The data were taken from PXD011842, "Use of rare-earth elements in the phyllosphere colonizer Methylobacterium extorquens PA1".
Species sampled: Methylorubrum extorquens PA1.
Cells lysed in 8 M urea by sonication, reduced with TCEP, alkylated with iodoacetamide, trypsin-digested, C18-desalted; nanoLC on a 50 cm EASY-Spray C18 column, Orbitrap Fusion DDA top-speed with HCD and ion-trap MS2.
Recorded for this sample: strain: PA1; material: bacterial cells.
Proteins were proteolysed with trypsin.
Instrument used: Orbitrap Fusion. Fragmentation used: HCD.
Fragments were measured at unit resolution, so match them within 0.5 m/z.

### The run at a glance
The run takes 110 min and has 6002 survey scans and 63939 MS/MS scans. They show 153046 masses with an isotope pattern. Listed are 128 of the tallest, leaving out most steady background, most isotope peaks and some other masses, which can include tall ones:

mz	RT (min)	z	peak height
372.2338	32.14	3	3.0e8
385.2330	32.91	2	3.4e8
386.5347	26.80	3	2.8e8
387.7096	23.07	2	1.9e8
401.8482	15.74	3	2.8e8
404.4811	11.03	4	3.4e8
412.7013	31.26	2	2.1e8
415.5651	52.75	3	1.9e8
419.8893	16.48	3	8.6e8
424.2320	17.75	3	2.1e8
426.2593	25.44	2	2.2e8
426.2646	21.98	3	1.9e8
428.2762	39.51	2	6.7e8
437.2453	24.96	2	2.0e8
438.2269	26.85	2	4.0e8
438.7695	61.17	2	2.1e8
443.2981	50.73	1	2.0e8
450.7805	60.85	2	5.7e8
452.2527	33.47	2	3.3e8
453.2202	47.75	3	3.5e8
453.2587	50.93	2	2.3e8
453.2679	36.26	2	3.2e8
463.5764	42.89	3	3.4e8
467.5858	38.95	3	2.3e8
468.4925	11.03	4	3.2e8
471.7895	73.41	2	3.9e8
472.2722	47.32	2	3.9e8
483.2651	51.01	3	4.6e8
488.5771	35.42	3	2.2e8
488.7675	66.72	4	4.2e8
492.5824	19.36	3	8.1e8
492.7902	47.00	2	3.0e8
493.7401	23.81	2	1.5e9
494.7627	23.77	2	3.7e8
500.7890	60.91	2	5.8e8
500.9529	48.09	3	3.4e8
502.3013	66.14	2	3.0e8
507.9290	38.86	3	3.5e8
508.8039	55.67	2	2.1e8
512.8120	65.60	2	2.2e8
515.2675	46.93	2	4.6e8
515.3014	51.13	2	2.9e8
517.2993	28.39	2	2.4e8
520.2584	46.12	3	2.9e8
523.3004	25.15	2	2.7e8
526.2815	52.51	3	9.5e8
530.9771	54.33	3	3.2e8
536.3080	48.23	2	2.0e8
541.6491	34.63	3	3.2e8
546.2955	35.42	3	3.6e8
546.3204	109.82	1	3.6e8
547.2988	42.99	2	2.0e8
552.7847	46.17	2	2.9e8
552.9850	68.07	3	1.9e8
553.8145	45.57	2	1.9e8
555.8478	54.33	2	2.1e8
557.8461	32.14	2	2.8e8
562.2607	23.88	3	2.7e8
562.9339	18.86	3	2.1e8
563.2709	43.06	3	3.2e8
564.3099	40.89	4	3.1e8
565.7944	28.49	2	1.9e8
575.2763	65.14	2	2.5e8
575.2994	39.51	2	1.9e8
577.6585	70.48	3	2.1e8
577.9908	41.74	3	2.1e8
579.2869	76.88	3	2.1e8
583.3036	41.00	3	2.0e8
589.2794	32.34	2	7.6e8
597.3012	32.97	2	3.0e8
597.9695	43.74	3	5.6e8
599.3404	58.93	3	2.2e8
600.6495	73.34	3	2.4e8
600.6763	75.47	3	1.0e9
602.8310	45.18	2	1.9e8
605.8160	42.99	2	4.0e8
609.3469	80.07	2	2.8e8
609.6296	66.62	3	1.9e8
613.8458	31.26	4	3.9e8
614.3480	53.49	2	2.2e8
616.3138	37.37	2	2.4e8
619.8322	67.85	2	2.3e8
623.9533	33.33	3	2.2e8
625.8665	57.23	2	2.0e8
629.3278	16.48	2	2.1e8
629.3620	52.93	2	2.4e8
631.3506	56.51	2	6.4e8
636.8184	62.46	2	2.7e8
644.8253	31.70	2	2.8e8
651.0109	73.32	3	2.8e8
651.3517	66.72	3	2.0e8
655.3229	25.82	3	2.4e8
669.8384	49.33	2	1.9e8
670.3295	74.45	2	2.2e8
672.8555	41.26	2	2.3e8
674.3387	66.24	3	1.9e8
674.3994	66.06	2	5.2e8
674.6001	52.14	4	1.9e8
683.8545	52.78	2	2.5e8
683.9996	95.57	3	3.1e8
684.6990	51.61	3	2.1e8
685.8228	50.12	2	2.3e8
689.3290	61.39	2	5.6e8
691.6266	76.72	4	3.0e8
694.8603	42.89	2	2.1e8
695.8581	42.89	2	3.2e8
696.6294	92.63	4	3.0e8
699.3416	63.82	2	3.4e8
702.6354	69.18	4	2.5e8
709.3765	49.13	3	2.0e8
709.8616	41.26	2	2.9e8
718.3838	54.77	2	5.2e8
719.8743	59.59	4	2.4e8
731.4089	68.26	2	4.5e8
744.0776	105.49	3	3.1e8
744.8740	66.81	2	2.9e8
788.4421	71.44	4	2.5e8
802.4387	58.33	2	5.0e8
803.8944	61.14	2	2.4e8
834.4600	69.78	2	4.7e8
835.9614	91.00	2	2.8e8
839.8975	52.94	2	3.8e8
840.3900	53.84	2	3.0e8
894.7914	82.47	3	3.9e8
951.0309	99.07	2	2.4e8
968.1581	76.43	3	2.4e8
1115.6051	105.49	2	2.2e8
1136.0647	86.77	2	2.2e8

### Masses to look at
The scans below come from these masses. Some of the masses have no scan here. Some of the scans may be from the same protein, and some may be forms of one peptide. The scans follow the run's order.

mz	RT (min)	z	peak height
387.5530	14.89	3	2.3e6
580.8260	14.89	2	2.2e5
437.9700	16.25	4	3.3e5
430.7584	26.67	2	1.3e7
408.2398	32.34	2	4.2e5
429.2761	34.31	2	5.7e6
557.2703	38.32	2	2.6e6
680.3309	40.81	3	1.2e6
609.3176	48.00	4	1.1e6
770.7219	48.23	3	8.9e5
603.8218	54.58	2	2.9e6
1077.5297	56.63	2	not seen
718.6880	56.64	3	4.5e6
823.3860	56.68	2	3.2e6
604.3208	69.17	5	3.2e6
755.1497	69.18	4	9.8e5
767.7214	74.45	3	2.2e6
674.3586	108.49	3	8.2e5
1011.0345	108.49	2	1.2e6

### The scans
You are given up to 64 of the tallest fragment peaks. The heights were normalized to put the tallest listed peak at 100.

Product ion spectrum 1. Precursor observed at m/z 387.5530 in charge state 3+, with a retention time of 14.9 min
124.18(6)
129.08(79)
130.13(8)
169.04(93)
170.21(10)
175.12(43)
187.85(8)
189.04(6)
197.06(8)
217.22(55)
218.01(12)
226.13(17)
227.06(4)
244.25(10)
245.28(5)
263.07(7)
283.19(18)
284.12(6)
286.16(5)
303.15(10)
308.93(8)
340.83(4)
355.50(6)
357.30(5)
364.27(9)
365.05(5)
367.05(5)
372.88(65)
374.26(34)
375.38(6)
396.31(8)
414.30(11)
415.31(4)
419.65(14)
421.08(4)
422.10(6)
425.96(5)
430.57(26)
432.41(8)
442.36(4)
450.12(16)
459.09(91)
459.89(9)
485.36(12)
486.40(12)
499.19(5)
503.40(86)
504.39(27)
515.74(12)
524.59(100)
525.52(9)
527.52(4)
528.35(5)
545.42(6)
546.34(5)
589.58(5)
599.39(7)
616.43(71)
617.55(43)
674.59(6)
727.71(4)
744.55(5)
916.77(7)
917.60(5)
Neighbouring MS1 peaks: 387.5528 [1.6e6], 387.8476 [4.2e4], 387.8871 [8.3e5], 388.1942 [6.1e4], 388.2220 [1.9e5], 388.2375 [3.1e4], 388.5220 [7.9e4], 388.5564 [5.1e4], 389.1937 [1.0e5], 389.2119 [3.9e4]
Candidates: {"IMGDKIEAKR": "high, 99%"}
Annotated peaks: y9++ at 524.59, y8++ at 459.09, y4 at 503.40, y5 at 616.43, y6++ at 372.88, a2 at 217.22, y1 at 175.12, y3 at 374.26, y4 isotope at 504.39, y7++ at 430.57, y9-NH3++ or y9-H2O++ at 515.74, y2 at 303.15, y3++ at 187.85, y5++ at 308.93, y3 isotope at 375.38, b5 at 545.42, y6 at 744.55, y2-NH3 at 286.16, y3-NH3 at 357.30

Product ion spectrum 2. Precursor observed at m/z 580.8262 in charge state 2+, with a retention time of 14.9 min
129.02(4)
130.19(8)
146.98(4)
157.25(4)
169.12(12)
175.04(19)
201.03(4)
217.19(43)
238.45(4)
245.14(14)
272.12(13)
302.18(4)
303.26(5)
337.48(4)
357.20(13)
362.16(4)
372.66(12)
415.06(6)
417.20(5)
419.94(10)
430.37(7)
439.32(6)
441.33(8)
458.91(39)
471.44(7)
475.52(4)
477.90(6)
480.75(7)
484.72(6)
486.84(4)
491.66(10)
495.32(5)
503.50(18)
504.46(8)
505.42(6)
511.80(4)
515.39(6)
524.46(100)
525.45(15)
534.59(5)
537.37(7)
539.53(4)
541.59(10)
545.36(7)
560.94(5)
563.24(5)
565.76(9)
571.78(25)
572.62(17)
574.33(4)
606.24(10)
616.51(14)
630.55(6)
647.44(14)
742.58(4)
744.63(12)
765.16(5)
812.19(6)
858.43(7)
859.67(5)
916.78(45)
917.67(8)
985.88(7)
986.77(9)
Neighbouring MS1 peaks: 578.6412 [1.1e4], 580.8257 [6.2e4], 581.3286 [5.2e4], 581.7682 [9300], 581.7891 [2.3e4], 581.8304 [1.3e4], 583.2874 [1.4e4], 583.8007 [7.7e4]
Same neutral mass as scan 1, at another charge and at about the same time. Shared peaks include that scan's b5, y1, y2, y4, y5, y6, y8++ and y9++.
Candidates: {"IMGDKIEAKR": "high, 99%"}
Annotated peaks: y9++ at 524.46, y8 at 916.78, a2 at 217.19, y8++ at 458.91, parent-H2O++ at 571.78, y1 at 175.04, y4 at 503.50, b2 at 245.14, y5 at 616.51, y6 at 744.63, b9 at 986.77, y8 isotope at 917.67, y4 isotope at 504.46, b5 at 545.36, b8 at 858.43, a6 at 630.55, b4 at 417.20, y2 at 303.26, b3 at 302.18, y1-H2O at 157.25

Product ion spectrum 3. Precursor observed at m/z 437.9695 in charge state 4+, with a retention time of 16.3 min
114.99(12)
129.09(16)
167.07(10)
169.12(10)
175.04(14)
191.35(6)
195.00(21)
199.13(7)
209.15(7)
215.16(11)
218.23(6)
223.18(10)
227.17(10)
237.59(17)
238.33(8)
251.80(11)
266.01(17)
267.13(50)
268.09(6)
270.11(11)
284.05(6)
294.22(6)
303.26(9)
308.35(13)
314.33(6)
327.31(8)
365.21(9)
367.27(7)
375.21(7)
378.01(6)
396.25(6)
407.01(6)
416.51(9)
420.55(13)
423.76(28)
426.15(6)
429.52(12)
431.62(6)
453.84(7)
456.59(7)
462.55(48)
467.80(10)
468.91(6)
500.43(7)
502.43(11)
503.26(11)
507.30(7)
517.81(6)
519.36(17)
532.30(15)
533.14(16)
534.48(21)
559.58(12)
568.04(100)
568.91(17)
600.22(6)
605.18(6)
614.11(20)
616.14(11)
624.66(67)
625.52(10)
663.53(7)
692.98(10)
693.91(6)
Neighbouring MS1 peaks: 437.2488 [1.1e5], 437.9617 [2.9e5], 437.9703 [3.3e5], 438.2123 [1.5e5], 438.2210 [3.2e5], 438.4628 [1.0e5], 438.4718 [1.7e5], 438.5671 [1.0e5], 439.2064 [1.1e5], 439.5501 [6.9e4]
Candidates: {"GHAVHLAERDC(+57.02)SLQR": "high, 99%"}
Annotated peaks: y9++ at 568.04, y10++ at 624.66, y11+++ at 462.55, b2 at 195.00, b3 at 266.01, y8++ at 532.30, y1 at 175.04, b6++ at 308.35, b5++ at 251.80, y4 at 503.26, a2 at 167.07, y7++ at 467.80, y11++ at 692.98, y2 at 303.26, b4 at 365.21

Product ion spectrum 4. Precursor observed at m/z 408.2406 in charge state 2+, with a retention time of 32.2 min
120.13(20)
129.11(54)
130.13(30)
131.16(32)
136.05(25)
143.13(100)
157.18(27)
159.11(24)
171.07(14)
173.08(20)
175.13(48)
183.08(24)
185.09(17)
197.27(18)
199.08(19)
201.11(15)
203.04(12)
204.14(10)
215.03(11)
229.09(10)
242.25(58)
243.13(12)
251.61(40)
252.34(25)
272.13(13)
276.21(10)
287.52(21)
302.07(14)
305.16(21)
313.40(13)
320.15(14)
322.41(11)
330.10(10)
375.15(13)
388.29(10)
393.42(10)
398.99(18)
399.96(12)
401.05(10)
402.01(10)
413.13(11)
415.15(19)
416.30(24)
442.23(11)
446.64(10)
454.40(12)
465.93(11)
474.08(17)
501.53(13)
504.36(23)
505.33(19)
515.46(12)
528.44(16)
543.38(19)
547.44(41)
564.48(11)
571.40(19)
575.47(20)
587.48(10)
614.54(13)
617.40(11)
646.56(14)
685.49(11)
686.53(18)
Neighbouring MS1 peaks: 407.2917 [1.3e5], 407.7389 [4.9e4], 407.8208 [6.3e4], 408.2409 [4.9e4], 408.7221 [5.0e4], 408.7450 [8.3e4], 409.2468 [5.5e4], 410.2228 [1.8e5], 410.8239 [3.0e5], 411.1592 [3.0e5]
Candidates: {"EAAKQIR": "low, 40%", "ASLQQLR": "very low, 20%", "anything else": "low, 40%"}
The fragments do not clearly separate these candidates.
Annotated peaks for the leading candidate: y1 at 175.13, y3 at 416.30, b2-H2O at 183.08, a2 at 173.08, y6 at 686.53, b2 at 201.11, b3 at 272.13

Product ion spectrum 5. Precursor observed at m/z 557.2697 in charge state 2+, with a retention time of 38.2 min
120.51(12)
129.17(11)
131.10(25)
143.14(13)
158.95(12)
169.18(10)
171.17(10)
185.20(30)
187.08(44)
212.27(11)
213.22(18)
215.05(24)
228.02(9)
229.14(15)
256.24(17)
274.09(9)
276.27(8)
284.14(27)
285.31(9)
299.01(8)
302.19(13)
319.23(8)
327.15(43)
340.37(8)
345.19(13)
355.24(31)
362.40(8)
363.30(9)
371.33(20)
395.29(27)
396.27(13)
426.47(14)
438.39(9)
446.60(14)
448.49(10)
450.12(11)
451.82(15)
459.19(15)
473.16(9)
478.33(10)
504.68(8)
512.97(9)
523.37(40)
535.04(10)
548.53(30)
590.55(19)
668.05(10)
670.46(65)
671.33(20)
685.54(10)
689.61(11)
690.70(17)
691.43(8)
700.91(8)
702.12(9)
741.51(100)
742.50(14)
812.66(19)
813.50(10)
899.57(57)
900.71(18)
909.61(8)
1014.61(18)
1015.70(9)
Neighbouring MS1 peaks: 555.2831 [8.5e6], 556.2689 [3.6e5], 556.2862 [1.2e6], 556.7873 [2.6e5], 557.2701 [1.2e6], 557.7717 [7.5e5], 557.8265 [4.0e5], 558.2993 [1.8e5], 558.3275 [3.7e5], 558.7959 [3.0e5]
Candidates: {"VDSAAFQGYR": "high, 99%"}
Annotated peaks: y6 at 741.51, y5 at 670.46, y8 at 899.57, a2 at 187.08, y4 at 523.37, b4-H2O at 355.24, parent-H2O++ at 548.53, y3 at 395.29, y5 isotope at 671.33, y6++ at 371.33, y7 at 812.66, y8 isotope at 900.71, y9 at 1014.61, y6 isotope at 742.50, b3 at 302.19, y7 isotope at 813.50, y9 isotope at 1015.70

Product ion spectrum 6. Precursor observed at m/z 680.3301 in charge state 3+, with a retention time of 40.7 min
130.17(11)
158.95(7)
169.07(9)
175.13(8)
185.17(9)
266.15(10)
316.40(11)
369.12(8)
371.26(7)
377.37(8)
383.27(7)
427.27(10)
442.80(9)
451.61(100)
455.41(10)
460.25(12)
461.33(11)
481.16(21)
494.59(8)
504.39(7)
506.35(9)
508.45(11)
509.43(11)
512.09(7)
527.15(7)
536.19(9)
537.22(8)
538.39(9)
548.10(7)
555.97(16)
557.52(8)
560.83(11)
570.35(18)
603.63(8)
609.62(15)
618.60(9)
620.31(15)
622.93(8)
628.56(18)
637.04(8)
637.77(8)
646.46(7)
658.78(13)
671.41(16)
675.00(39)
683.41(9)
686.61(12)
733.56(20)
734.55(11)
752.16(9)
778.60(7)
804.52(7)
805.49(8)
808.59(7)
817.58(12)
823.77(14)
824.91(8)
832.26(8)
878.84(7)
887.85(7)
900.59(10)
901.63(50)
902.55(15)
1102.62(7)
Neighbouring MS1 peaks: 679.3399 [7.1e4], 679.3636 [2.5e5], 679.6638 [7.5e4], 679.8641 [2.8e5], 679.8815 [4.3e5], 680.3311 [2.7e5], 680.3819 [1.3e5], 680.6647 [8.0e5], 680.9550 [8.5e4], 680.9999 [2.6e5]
Candidates: {"HQKVWEEGGSPALNEAMR": "high, 99%"}
Annotated peaks: y8++ at 451.61, y8 at 901.63, y6 at 733.56, y5 at 620.31, b11-H2O++ at 609.62, y8 isotope at 902.55, y6 isotope at 734.55, b2 at 266.15, b11++ at 618.60, y4 at 506.35, y1 at 175.13, y3 at 377.37, b15++ at 832.26, y16++ at 887.85, b6 at 808.59, y7 at 804.52, y11 at 1102.62

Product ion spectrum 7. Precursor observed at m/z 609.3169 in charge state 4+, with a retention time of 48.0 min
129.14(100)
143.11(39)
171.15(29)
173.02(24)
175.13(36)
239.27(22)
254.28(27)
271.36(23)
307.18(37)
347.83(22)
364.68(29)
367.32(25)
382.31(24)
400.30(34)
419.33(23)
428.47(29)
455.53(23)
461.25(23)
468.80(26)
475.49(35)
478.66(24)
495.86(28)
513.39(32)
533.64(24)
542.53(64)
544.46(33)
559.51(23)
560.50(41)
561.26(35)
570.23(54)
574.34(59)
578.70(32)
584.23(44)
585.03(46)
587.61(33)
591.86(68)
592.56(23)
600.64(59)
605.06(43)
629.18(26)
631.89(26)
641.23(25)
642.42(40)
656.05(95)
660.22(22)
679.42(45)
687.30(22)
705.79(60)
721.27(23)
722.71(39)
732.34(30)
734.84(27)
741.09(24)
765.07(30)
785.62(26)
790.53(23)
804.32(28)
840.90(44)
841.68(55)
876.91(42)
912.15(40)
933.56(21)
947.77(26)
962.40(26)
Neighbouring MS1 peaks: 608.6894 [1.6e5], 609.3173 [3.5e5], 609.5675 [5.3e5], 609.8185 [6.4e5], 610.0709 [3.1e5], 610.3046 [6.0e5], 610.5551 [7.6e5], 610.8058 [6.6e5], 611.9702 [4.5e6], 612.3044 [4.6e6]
Candidates: {"AAKELGIATVAVHSTADADAMHVR": "high, 99%"}
Annotated peaks: y12++ at 656.05, y4 at 542.53, y13++ at 705.79, b6 at 570.23, y17+++ at 585.03, y20+++ at 679.42, y16++ at 840.90, parent-H2O++++ at 605.06, y17++ at 876.91, b2 at 143.11, y1 at 175.13, b4 at 400.30, b5 or b11++ at 513.39, y22+++ at 765.07, y6++ at 364.68, b9++ at 428.47, y14++ at 741.09, b4-H2O at 382.31, y15++ at 790.53, b22+++ at 721.27, b3 at 271.36

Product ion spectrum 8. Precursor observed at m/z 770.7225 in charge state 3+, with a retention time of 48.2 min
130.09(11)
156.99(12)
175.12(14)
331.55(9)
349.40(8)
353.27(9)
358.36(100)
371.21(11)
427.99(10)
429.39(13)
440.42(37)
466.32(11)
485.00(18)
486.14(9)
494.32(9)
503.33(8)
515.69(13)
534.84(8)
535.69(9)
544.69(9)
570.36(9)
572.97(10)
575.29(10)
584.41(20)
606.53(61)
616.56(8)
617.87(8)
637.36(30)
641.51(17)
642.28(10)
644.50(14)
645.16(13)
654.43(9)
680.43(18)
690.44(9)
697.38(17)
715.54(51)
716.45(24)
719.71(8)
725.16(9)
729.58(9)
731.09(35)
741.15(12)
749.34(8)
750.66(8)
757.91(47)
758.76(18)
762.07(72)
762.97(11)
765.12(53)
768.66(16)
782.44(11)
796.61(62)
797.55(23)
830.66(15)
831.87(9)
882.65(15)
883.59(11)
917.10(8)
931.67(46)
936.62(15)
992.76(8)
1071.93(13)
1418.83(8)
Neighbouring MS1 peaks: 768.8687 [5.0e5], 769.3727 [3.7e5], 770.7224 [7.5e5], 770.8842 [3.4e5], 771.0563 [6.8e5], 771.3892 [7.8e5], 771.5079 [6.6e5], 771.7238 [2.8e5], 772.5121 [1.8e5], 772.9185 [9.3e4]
Candidates: {"RLGIPC(+57.02)VPGSEGGVTDPDEAKR": "high, 99%"}
Annotated peaks: y6++ at 358.36, b7 at 796.61, parent-H2O+++ at 765.12, y6 at 715.54, y15++ at 757.91, y8 at 931.67, b4 at 440.42, y12++ at 637.36, y6 isotope at 716.45, b7 isotope at 797.55, b6 or y6-H2O at 697.38, a7 at 768.66, y7 at 830.66, y1 at 175.12, b15++ at 741.15, y8++ at 466.32, y11++ at 572.97, y10++ at 544.69, b14++ at 690.44, b6++ at 349.40, y19++ at 992.76, y4 at 503.33

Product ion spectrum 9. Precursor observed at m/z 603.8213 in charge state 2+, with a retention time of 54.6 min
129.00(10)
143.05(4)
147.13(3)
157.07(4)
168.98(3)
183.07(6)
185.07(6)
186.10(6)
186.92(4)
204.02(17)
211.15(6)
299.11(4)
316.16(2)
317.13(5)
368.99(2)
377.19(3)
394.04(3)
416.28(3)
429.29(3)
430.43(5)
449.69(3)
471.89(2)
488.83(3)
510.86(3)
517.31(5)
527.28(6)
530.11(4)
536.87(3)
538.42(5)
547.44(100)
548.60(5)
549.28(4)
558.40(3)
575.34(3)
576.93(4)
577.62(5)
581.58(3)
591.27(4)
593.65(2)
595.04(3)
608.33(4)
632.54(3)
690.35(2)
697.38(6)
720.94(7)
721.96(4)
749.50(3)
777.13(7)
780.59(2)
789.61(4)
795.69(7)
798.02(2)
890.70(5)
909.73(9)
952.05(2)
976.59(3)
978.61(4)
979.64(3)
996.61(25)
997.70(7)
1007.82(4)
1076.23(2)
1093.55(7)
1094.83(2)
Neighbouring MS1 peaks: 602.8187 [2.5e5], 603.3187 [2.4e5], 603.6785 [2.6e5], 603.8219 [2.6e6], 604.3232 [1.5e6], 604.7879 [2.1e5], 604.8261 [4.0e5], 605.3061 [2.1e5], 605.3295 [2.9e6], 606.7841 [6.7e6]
Candidates: {"IPSNYDSLIGK": "high, 99%"}
Annotated peaks: y10++ at 547.44, y9 at 996.61, y2 at 204.02, y1-H2O at 129.00, y8 at 909.73, y10 at 1093.55, y9 isotope at 997.70, b2 at 211.15, a2 at 183.07, y3 at 317.13, y5 at 517.31, y4 at 430.43, y1 at 147.13, b5 at 575.34, b5-NH3 at 558.40, b6 at 690.35

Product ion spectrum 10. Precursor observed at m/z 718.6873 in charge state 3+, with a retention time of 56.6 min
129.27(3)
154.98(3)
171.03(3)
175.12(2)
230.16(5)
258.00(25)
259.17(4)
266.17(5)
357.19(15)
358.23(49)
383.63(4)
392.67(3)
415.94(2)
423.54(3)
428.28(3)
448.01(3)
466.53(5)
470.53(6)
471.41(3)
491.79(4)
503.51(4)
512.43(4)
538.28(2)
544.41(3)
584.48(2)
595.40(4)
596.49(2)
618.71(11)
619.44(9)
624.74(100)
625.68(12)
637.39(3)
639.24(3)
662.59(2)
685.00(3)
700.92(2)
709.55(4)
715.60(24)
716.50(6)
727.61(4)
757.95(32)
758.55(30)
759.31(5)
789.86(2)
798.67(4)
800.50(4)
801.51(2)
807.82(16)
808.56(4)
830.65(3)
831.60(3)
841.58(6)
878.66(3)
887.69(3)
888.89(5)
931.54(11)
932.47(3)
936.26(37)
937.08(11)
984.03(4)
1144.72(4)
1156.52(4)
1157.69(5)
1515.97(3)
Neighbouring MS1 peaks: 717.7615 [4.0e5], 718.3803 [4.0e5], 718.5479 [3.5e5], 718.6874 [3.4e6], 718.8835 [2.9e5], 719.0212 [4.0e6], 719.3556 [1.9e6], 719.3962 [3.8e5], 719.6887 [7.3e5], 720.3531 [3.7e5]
Compared with scan 8, the neutral mass is about 156.11 Da lighter. Shared peaks include that scan's y6, y6++, y7, y8, y8++, y10++, y12++ and y15++.
Candidates: {"LGIPC(+57.02)VPGSEGGVTDPDEAKR": "high, 99%"}
Annotated peaks: y18+++ at 624.74, y6++ at 358.23, y18++ at 936.26, y15++ at 757.95, y6 at 715.60, y16++ at 807.82, y8 at 931.54, y5 or y18-H2O+++ at 618.71, y6 isotope at 716.50, y8++ at 466.53, y11 at 1144.72, y4 at 503.51, y17++ at 887.69, y10++ at 544.41, y7 at 830.65, y8 isotope at 932.47, y12++ at 637.39, y7++ at 415.94

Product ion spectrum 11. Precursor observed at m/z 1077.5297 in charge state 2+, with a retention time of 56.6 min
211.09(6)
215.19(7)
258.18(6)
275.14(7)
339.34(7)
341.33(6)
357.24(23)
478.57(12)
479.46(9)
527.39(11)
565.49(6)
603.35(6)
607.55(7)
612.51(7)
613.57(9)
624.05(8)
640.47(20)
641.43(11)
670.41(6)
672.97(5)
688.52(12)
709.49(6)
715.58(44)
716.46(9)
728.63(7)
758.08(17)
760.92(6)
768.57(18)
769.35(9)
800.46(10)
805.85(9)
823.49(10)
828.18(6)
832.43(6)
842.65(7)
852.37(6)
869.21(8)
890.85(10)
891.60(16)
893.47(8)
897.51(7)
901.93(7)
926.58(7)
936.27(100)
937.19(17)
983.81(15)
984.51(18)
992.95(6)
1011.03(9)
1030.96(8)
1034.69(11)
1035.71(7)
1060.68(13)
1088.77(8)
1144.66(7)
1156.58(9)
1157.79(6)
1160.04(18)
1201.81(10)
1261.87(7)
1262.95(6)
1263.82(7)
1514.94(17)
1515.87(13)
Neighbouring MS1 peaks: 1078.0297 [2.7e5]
The same neutral mass as scan 10, at another charge and at about the same time. Recurring here: that scan's y6, y11, y15++ and y18++.
Candidates: {"LGIPC(+57.02)VPGSEGGVTDPDEAKR": "fairly high, 90%"}
Annotated peaks: y18++ at 936.27, y6 at 715.58, y3-NH3 at 357.24, b6 at 640.47, y15 at 1514.94, y15++ at 758.08, y19-H2O++ at 983.81, y15 isotope at 1515.87, y6 isotope at 716.46, y9 at 1030.96, a6 at 612.51, y11 at 1144.66

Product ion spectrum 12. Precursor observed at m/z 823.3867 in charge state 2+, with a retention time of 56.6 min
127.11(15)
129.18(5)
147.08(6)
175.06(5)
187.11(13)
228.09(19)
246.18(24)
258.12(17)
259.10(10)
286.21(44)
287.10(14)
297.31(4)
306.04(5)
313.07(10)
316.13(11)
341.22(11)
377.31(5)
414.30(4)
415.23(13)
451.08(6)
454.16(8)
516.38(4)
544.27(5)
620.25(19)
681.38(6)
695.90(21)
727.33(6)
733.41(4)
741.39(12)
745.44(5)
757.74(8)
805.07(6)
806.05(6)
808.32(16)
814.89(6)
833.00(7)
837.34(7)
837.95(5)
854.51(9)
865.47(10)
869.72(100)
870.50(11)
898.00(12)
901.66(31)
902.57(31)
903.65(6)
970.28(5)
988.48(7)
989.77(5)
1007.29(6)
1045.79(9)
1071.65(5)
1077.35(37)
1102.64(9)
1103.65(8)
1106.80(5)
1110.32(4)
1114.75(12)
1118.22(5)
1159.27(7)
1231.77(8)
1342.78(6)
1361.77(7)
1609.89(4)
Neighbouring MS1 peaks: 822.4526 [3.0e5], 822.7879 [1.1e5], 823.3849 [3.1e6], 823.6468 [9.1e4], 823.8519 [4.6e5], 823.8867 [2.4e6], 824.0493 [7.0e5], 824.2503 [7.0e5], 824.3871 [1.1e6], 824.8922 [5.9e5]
Against scan 6, this peptide measures about 393.21 Da lighter. The peaks in common include that scan's y1, y3, y5, y6, y8 and y11. Shifted by that mass: scan 6's b6 to 415.23 (b3 here).
Candidates: {"VWEEGGSPALNEAMR": "high, 99%"}
Annotated peaks: b2 at 286.21, y8 at 901.66, y5 at 620.25, a2 at 258.12, b3 at 415.23, y11 at 1102.64, y10 at 1045.79, y12 at 1231.77, y9 at 988.48, y13-H2O at 1342.78, b7-H2O at 727.33, b4 at 544.27, y1 at 175.06, y3 at 377.31, b7 at 745.44, y2 at 306.04, a4 at 516.38, y6 at 733.41

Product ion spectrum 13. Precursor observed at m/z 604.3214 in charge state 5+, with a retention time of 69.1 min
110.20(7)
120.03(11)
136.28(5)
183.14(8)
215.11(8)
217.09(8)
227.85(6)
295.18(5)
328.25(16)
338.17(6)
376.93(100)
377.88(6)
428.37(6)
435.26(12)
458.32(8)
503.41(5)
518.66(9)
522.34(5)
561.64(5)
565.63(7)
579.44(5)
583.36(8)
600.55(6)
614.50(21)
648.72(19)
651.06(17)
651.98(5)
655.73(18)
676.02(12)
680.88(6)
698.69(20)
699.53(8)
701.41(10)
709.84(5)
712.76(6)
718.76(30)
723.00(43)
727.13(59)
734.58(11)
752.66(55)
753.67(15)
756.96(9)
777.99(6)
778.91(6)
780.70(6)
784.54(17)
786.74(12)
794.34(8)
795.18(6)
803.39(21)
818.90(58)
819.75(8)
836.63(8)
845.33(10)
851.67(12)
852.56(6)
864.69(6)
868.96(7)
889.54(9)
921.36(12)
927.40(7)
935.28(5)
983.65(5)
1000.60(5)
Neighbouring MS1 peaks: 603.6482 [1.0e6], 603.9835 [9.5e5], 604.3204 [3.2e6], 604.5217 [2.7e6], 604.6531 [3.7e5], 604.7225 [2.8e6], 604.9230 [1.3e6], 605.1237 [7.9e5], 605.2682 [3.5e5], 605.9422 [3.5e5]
Candidates: {"INAEHPSTFRPSPGLITYFHPPGGLGVR": "fairly high, 90%"}
Annotated peaks: y8++ at 376.93, y23+++ at 818.90, y8 at 752.66, b15++ at 803.39, y7 at 655.73, y12++ at 651.06, y8 isotope at 753.67, y8-H2O at 734.58, imm F at 120.03, y9 at 889.54, b15-H2O++ at 794.34, imm H at 110.20, b5 at 565.63, b4 at 428.37, imm Y at 136.28

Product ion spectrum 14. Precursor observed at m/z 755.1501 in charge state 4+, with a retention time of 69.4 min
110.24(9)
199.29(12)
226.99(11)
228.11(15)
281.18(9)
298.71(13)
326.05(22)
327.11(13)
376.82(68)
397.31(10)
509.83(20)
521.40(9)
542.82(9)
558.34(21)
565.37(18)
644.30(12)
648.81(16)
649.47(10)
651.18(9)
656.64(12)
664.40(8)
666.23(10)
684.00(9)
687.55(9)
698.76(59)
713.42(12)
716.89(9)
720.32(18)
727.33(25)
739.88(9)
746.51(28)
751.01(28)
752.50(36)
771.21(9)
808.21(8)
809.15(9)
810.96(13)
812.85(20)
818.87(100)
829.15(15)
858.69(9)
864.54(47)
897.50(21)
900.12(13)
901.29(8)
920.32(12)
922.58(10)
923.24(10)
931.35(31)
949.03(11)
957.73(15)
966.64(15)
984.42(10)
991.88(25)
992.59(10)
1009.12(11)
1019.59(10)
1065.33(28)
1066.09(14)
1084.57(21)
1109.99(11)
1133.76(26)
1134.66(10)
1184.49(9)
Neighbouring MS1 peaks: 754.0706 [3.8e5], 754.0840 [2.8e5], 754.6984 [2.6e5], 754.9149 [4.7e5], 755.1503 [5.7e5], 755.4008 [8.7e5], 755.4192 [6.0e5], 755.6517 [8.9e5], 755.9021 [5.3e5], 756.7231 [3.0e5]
The same neutral mass as scan 13, in a different charge state and at about the same time. The peaks in common include that scan's b5, y8, y8++ and y23+++.
Candidates: {"INAEHPSTFRPSPGLITYFHPPGGLGVR": "fairly high, 90%"}
Annotated peaks: y23+++ at 818.87, y8++ at 376.82, y24+++ at 864.54, y8 at 752.50, b14++ at 746.51, parent-H2O++++ at 751.01, b19++ at 1065.33, b20++ at 1133.76, b18++ at 991.88, y6 at 558.34, y20++ at 1084.57, b5 at 565.37, b2 at 228.11, b6-H2O at 644.30, y10-NH3 at 1019.59, b3-H2O at 281.18, imm H at 110.24

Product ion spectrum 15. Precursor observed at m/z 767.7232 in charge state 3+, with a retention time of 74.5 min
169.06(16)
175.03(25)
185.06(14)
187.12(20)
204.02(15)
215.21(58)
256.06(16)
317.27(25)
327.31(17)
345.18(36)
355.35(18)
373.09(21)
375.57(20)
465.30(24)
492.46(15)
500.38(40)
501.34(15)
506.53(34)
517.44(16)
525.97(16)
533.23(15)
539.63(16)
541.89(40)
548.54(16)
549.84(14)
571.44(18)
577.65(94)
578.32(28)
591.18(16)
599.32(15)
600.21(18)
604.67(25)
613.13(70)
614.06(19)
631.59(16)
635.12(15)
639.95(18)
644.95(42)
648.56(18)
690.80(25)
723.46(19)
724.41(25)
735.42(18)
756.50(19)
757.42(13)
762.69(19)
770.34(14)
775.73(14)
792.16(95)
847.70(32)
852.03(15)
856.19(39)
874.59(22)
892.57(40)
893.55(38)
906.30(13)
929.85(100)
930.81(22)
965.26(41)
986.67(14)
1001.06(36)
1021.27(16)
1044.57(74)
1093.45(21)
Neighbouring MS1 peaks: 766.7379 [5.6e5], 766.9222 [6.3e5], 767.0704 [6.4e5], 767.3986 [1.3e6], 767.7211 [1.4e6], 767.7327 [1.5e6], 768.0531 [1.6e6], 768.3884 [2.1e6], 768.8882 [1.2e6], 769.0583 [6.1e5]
Relative to scan 9, the neutral mass is about 1094.52 Da heavier. The peaks in common include scan 9's y2, y3, y5 and y10.
Candidates: {"VDSAAFQGYRIPSNYDSLIGK": "high, 99%"}
Annotated peaks: y16++ at 929.85, y14++ at 792.16, b2 at 215.21, y17++ at 965.26, y15++ at 856.19, y3 at 317.27, b11++ at 604.67, b4 at 373.09, y10 at 1093.45, b6 at 591.18, b10++ at 548.54, y5 at 517.44, y2 at 204.02

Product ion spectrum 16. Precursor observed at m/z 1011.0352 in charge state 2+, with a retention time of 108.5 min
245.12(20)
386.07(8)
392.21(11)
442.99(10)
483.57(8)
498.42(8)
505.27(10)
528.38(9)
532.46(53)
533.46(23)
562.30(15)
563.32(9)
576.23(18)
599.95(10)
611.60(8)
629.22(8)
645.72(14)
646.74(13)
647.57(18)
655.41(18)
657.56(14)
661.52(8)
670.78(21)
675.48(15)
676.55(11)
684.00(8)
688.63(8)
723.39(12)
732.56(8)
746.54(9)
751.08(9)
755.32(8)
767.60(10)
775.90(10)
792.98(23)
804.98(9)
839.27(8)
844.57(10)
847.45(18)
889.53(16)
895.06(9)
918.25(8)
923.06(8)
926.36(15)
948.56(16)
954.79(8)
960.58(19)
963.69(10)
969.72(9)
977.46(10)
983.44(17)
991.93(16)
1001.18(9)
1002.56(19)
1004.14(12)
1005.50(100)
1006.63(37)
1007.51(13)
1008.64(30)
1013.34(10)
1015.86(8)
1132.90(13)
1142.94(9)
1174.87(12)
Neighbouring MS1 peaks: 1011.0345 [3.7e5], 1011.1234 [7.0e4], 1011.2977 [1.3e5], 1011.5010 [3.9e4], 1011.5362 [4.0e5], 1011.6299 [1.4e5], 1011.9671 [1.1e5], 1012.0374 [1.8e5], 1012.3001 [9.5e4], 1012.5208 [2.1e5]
Candidates: {"ALDEFVVDGIDTTLPLFR": "fairly high, 90%"}
Annotated peaks: y4 at 532.46, y4 isotope at 533.46, b5 at 576.23, y7 at 847.45, b8 at 889.53, b6 at 675.48, b6-H2O at 657.56, y5 at 645.72, y10 at 1132.90, b11 at 1174.87, y6 at 746.54

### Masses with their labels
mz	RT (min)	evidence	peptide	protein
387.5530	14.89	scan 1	IMGDKIEAKR	accC
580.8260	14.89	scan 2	IMGDKIEAKR	accC
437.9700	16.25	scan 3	GHAVHLAERDC(+57.02)SLQR	accC
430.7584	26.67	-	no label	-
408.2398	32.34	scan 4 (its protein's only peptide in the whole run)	EAAKQIR (only a guess)	UPF0335 protein TK0001_0566 (A0A2N9AIH2), if the peptide is right (rests on one peptide)
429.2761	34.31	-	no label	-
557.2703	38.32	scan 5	VDSAAFQGYR	accC
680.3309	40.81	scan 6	HQKVWEEGGSPALNEAMR	accC
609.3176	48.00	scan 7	AAKELGIATVAVHSTADADAMHVR	accC
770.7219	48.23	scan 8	RLGIPC(+57.02)VPGSEGGVTDPDEAKR	accC
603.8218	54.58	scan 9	IPSNYDSLIGK	accC
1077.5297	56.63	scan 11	LGIPC(+57.02)VPGSEGGVTDPDEAKR	accC
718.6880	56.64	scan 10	LGIPC(+57.02)VPGSEGGVTDPDEAKR	accC
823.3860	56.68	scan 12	VWEEGGSPALNEAMR	accC
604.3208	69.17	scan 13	INAEHPSTFRPSPGLITYFHPPGGLGVR	accC
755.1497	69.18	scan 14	INAEHPSTFRPSPGLITYFHPPGGLGVR	accC
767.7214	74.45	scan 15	VDSAAFQGYRIPSNYDSLIGK	accC
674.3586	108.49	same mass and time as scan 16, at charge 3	ALDEFVVDGIDTTLPLFR	accC
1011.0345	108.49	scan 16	ALDEFVVDGIDTTLPLFR	accC

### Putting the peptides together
- Scans 1, 2, 3, 5, 6, 7, 8, 9, 10, 11, 12, 13, 14, 15 and 16: 12 peptides of Biotin carboxylase (accC, A0A1S1P342, Methylorubrum extorquens). These scans cover residues 20-43, 112-121, 125-146, 219-233, 235-252, 338-386 and 404-421 of its 455 residues.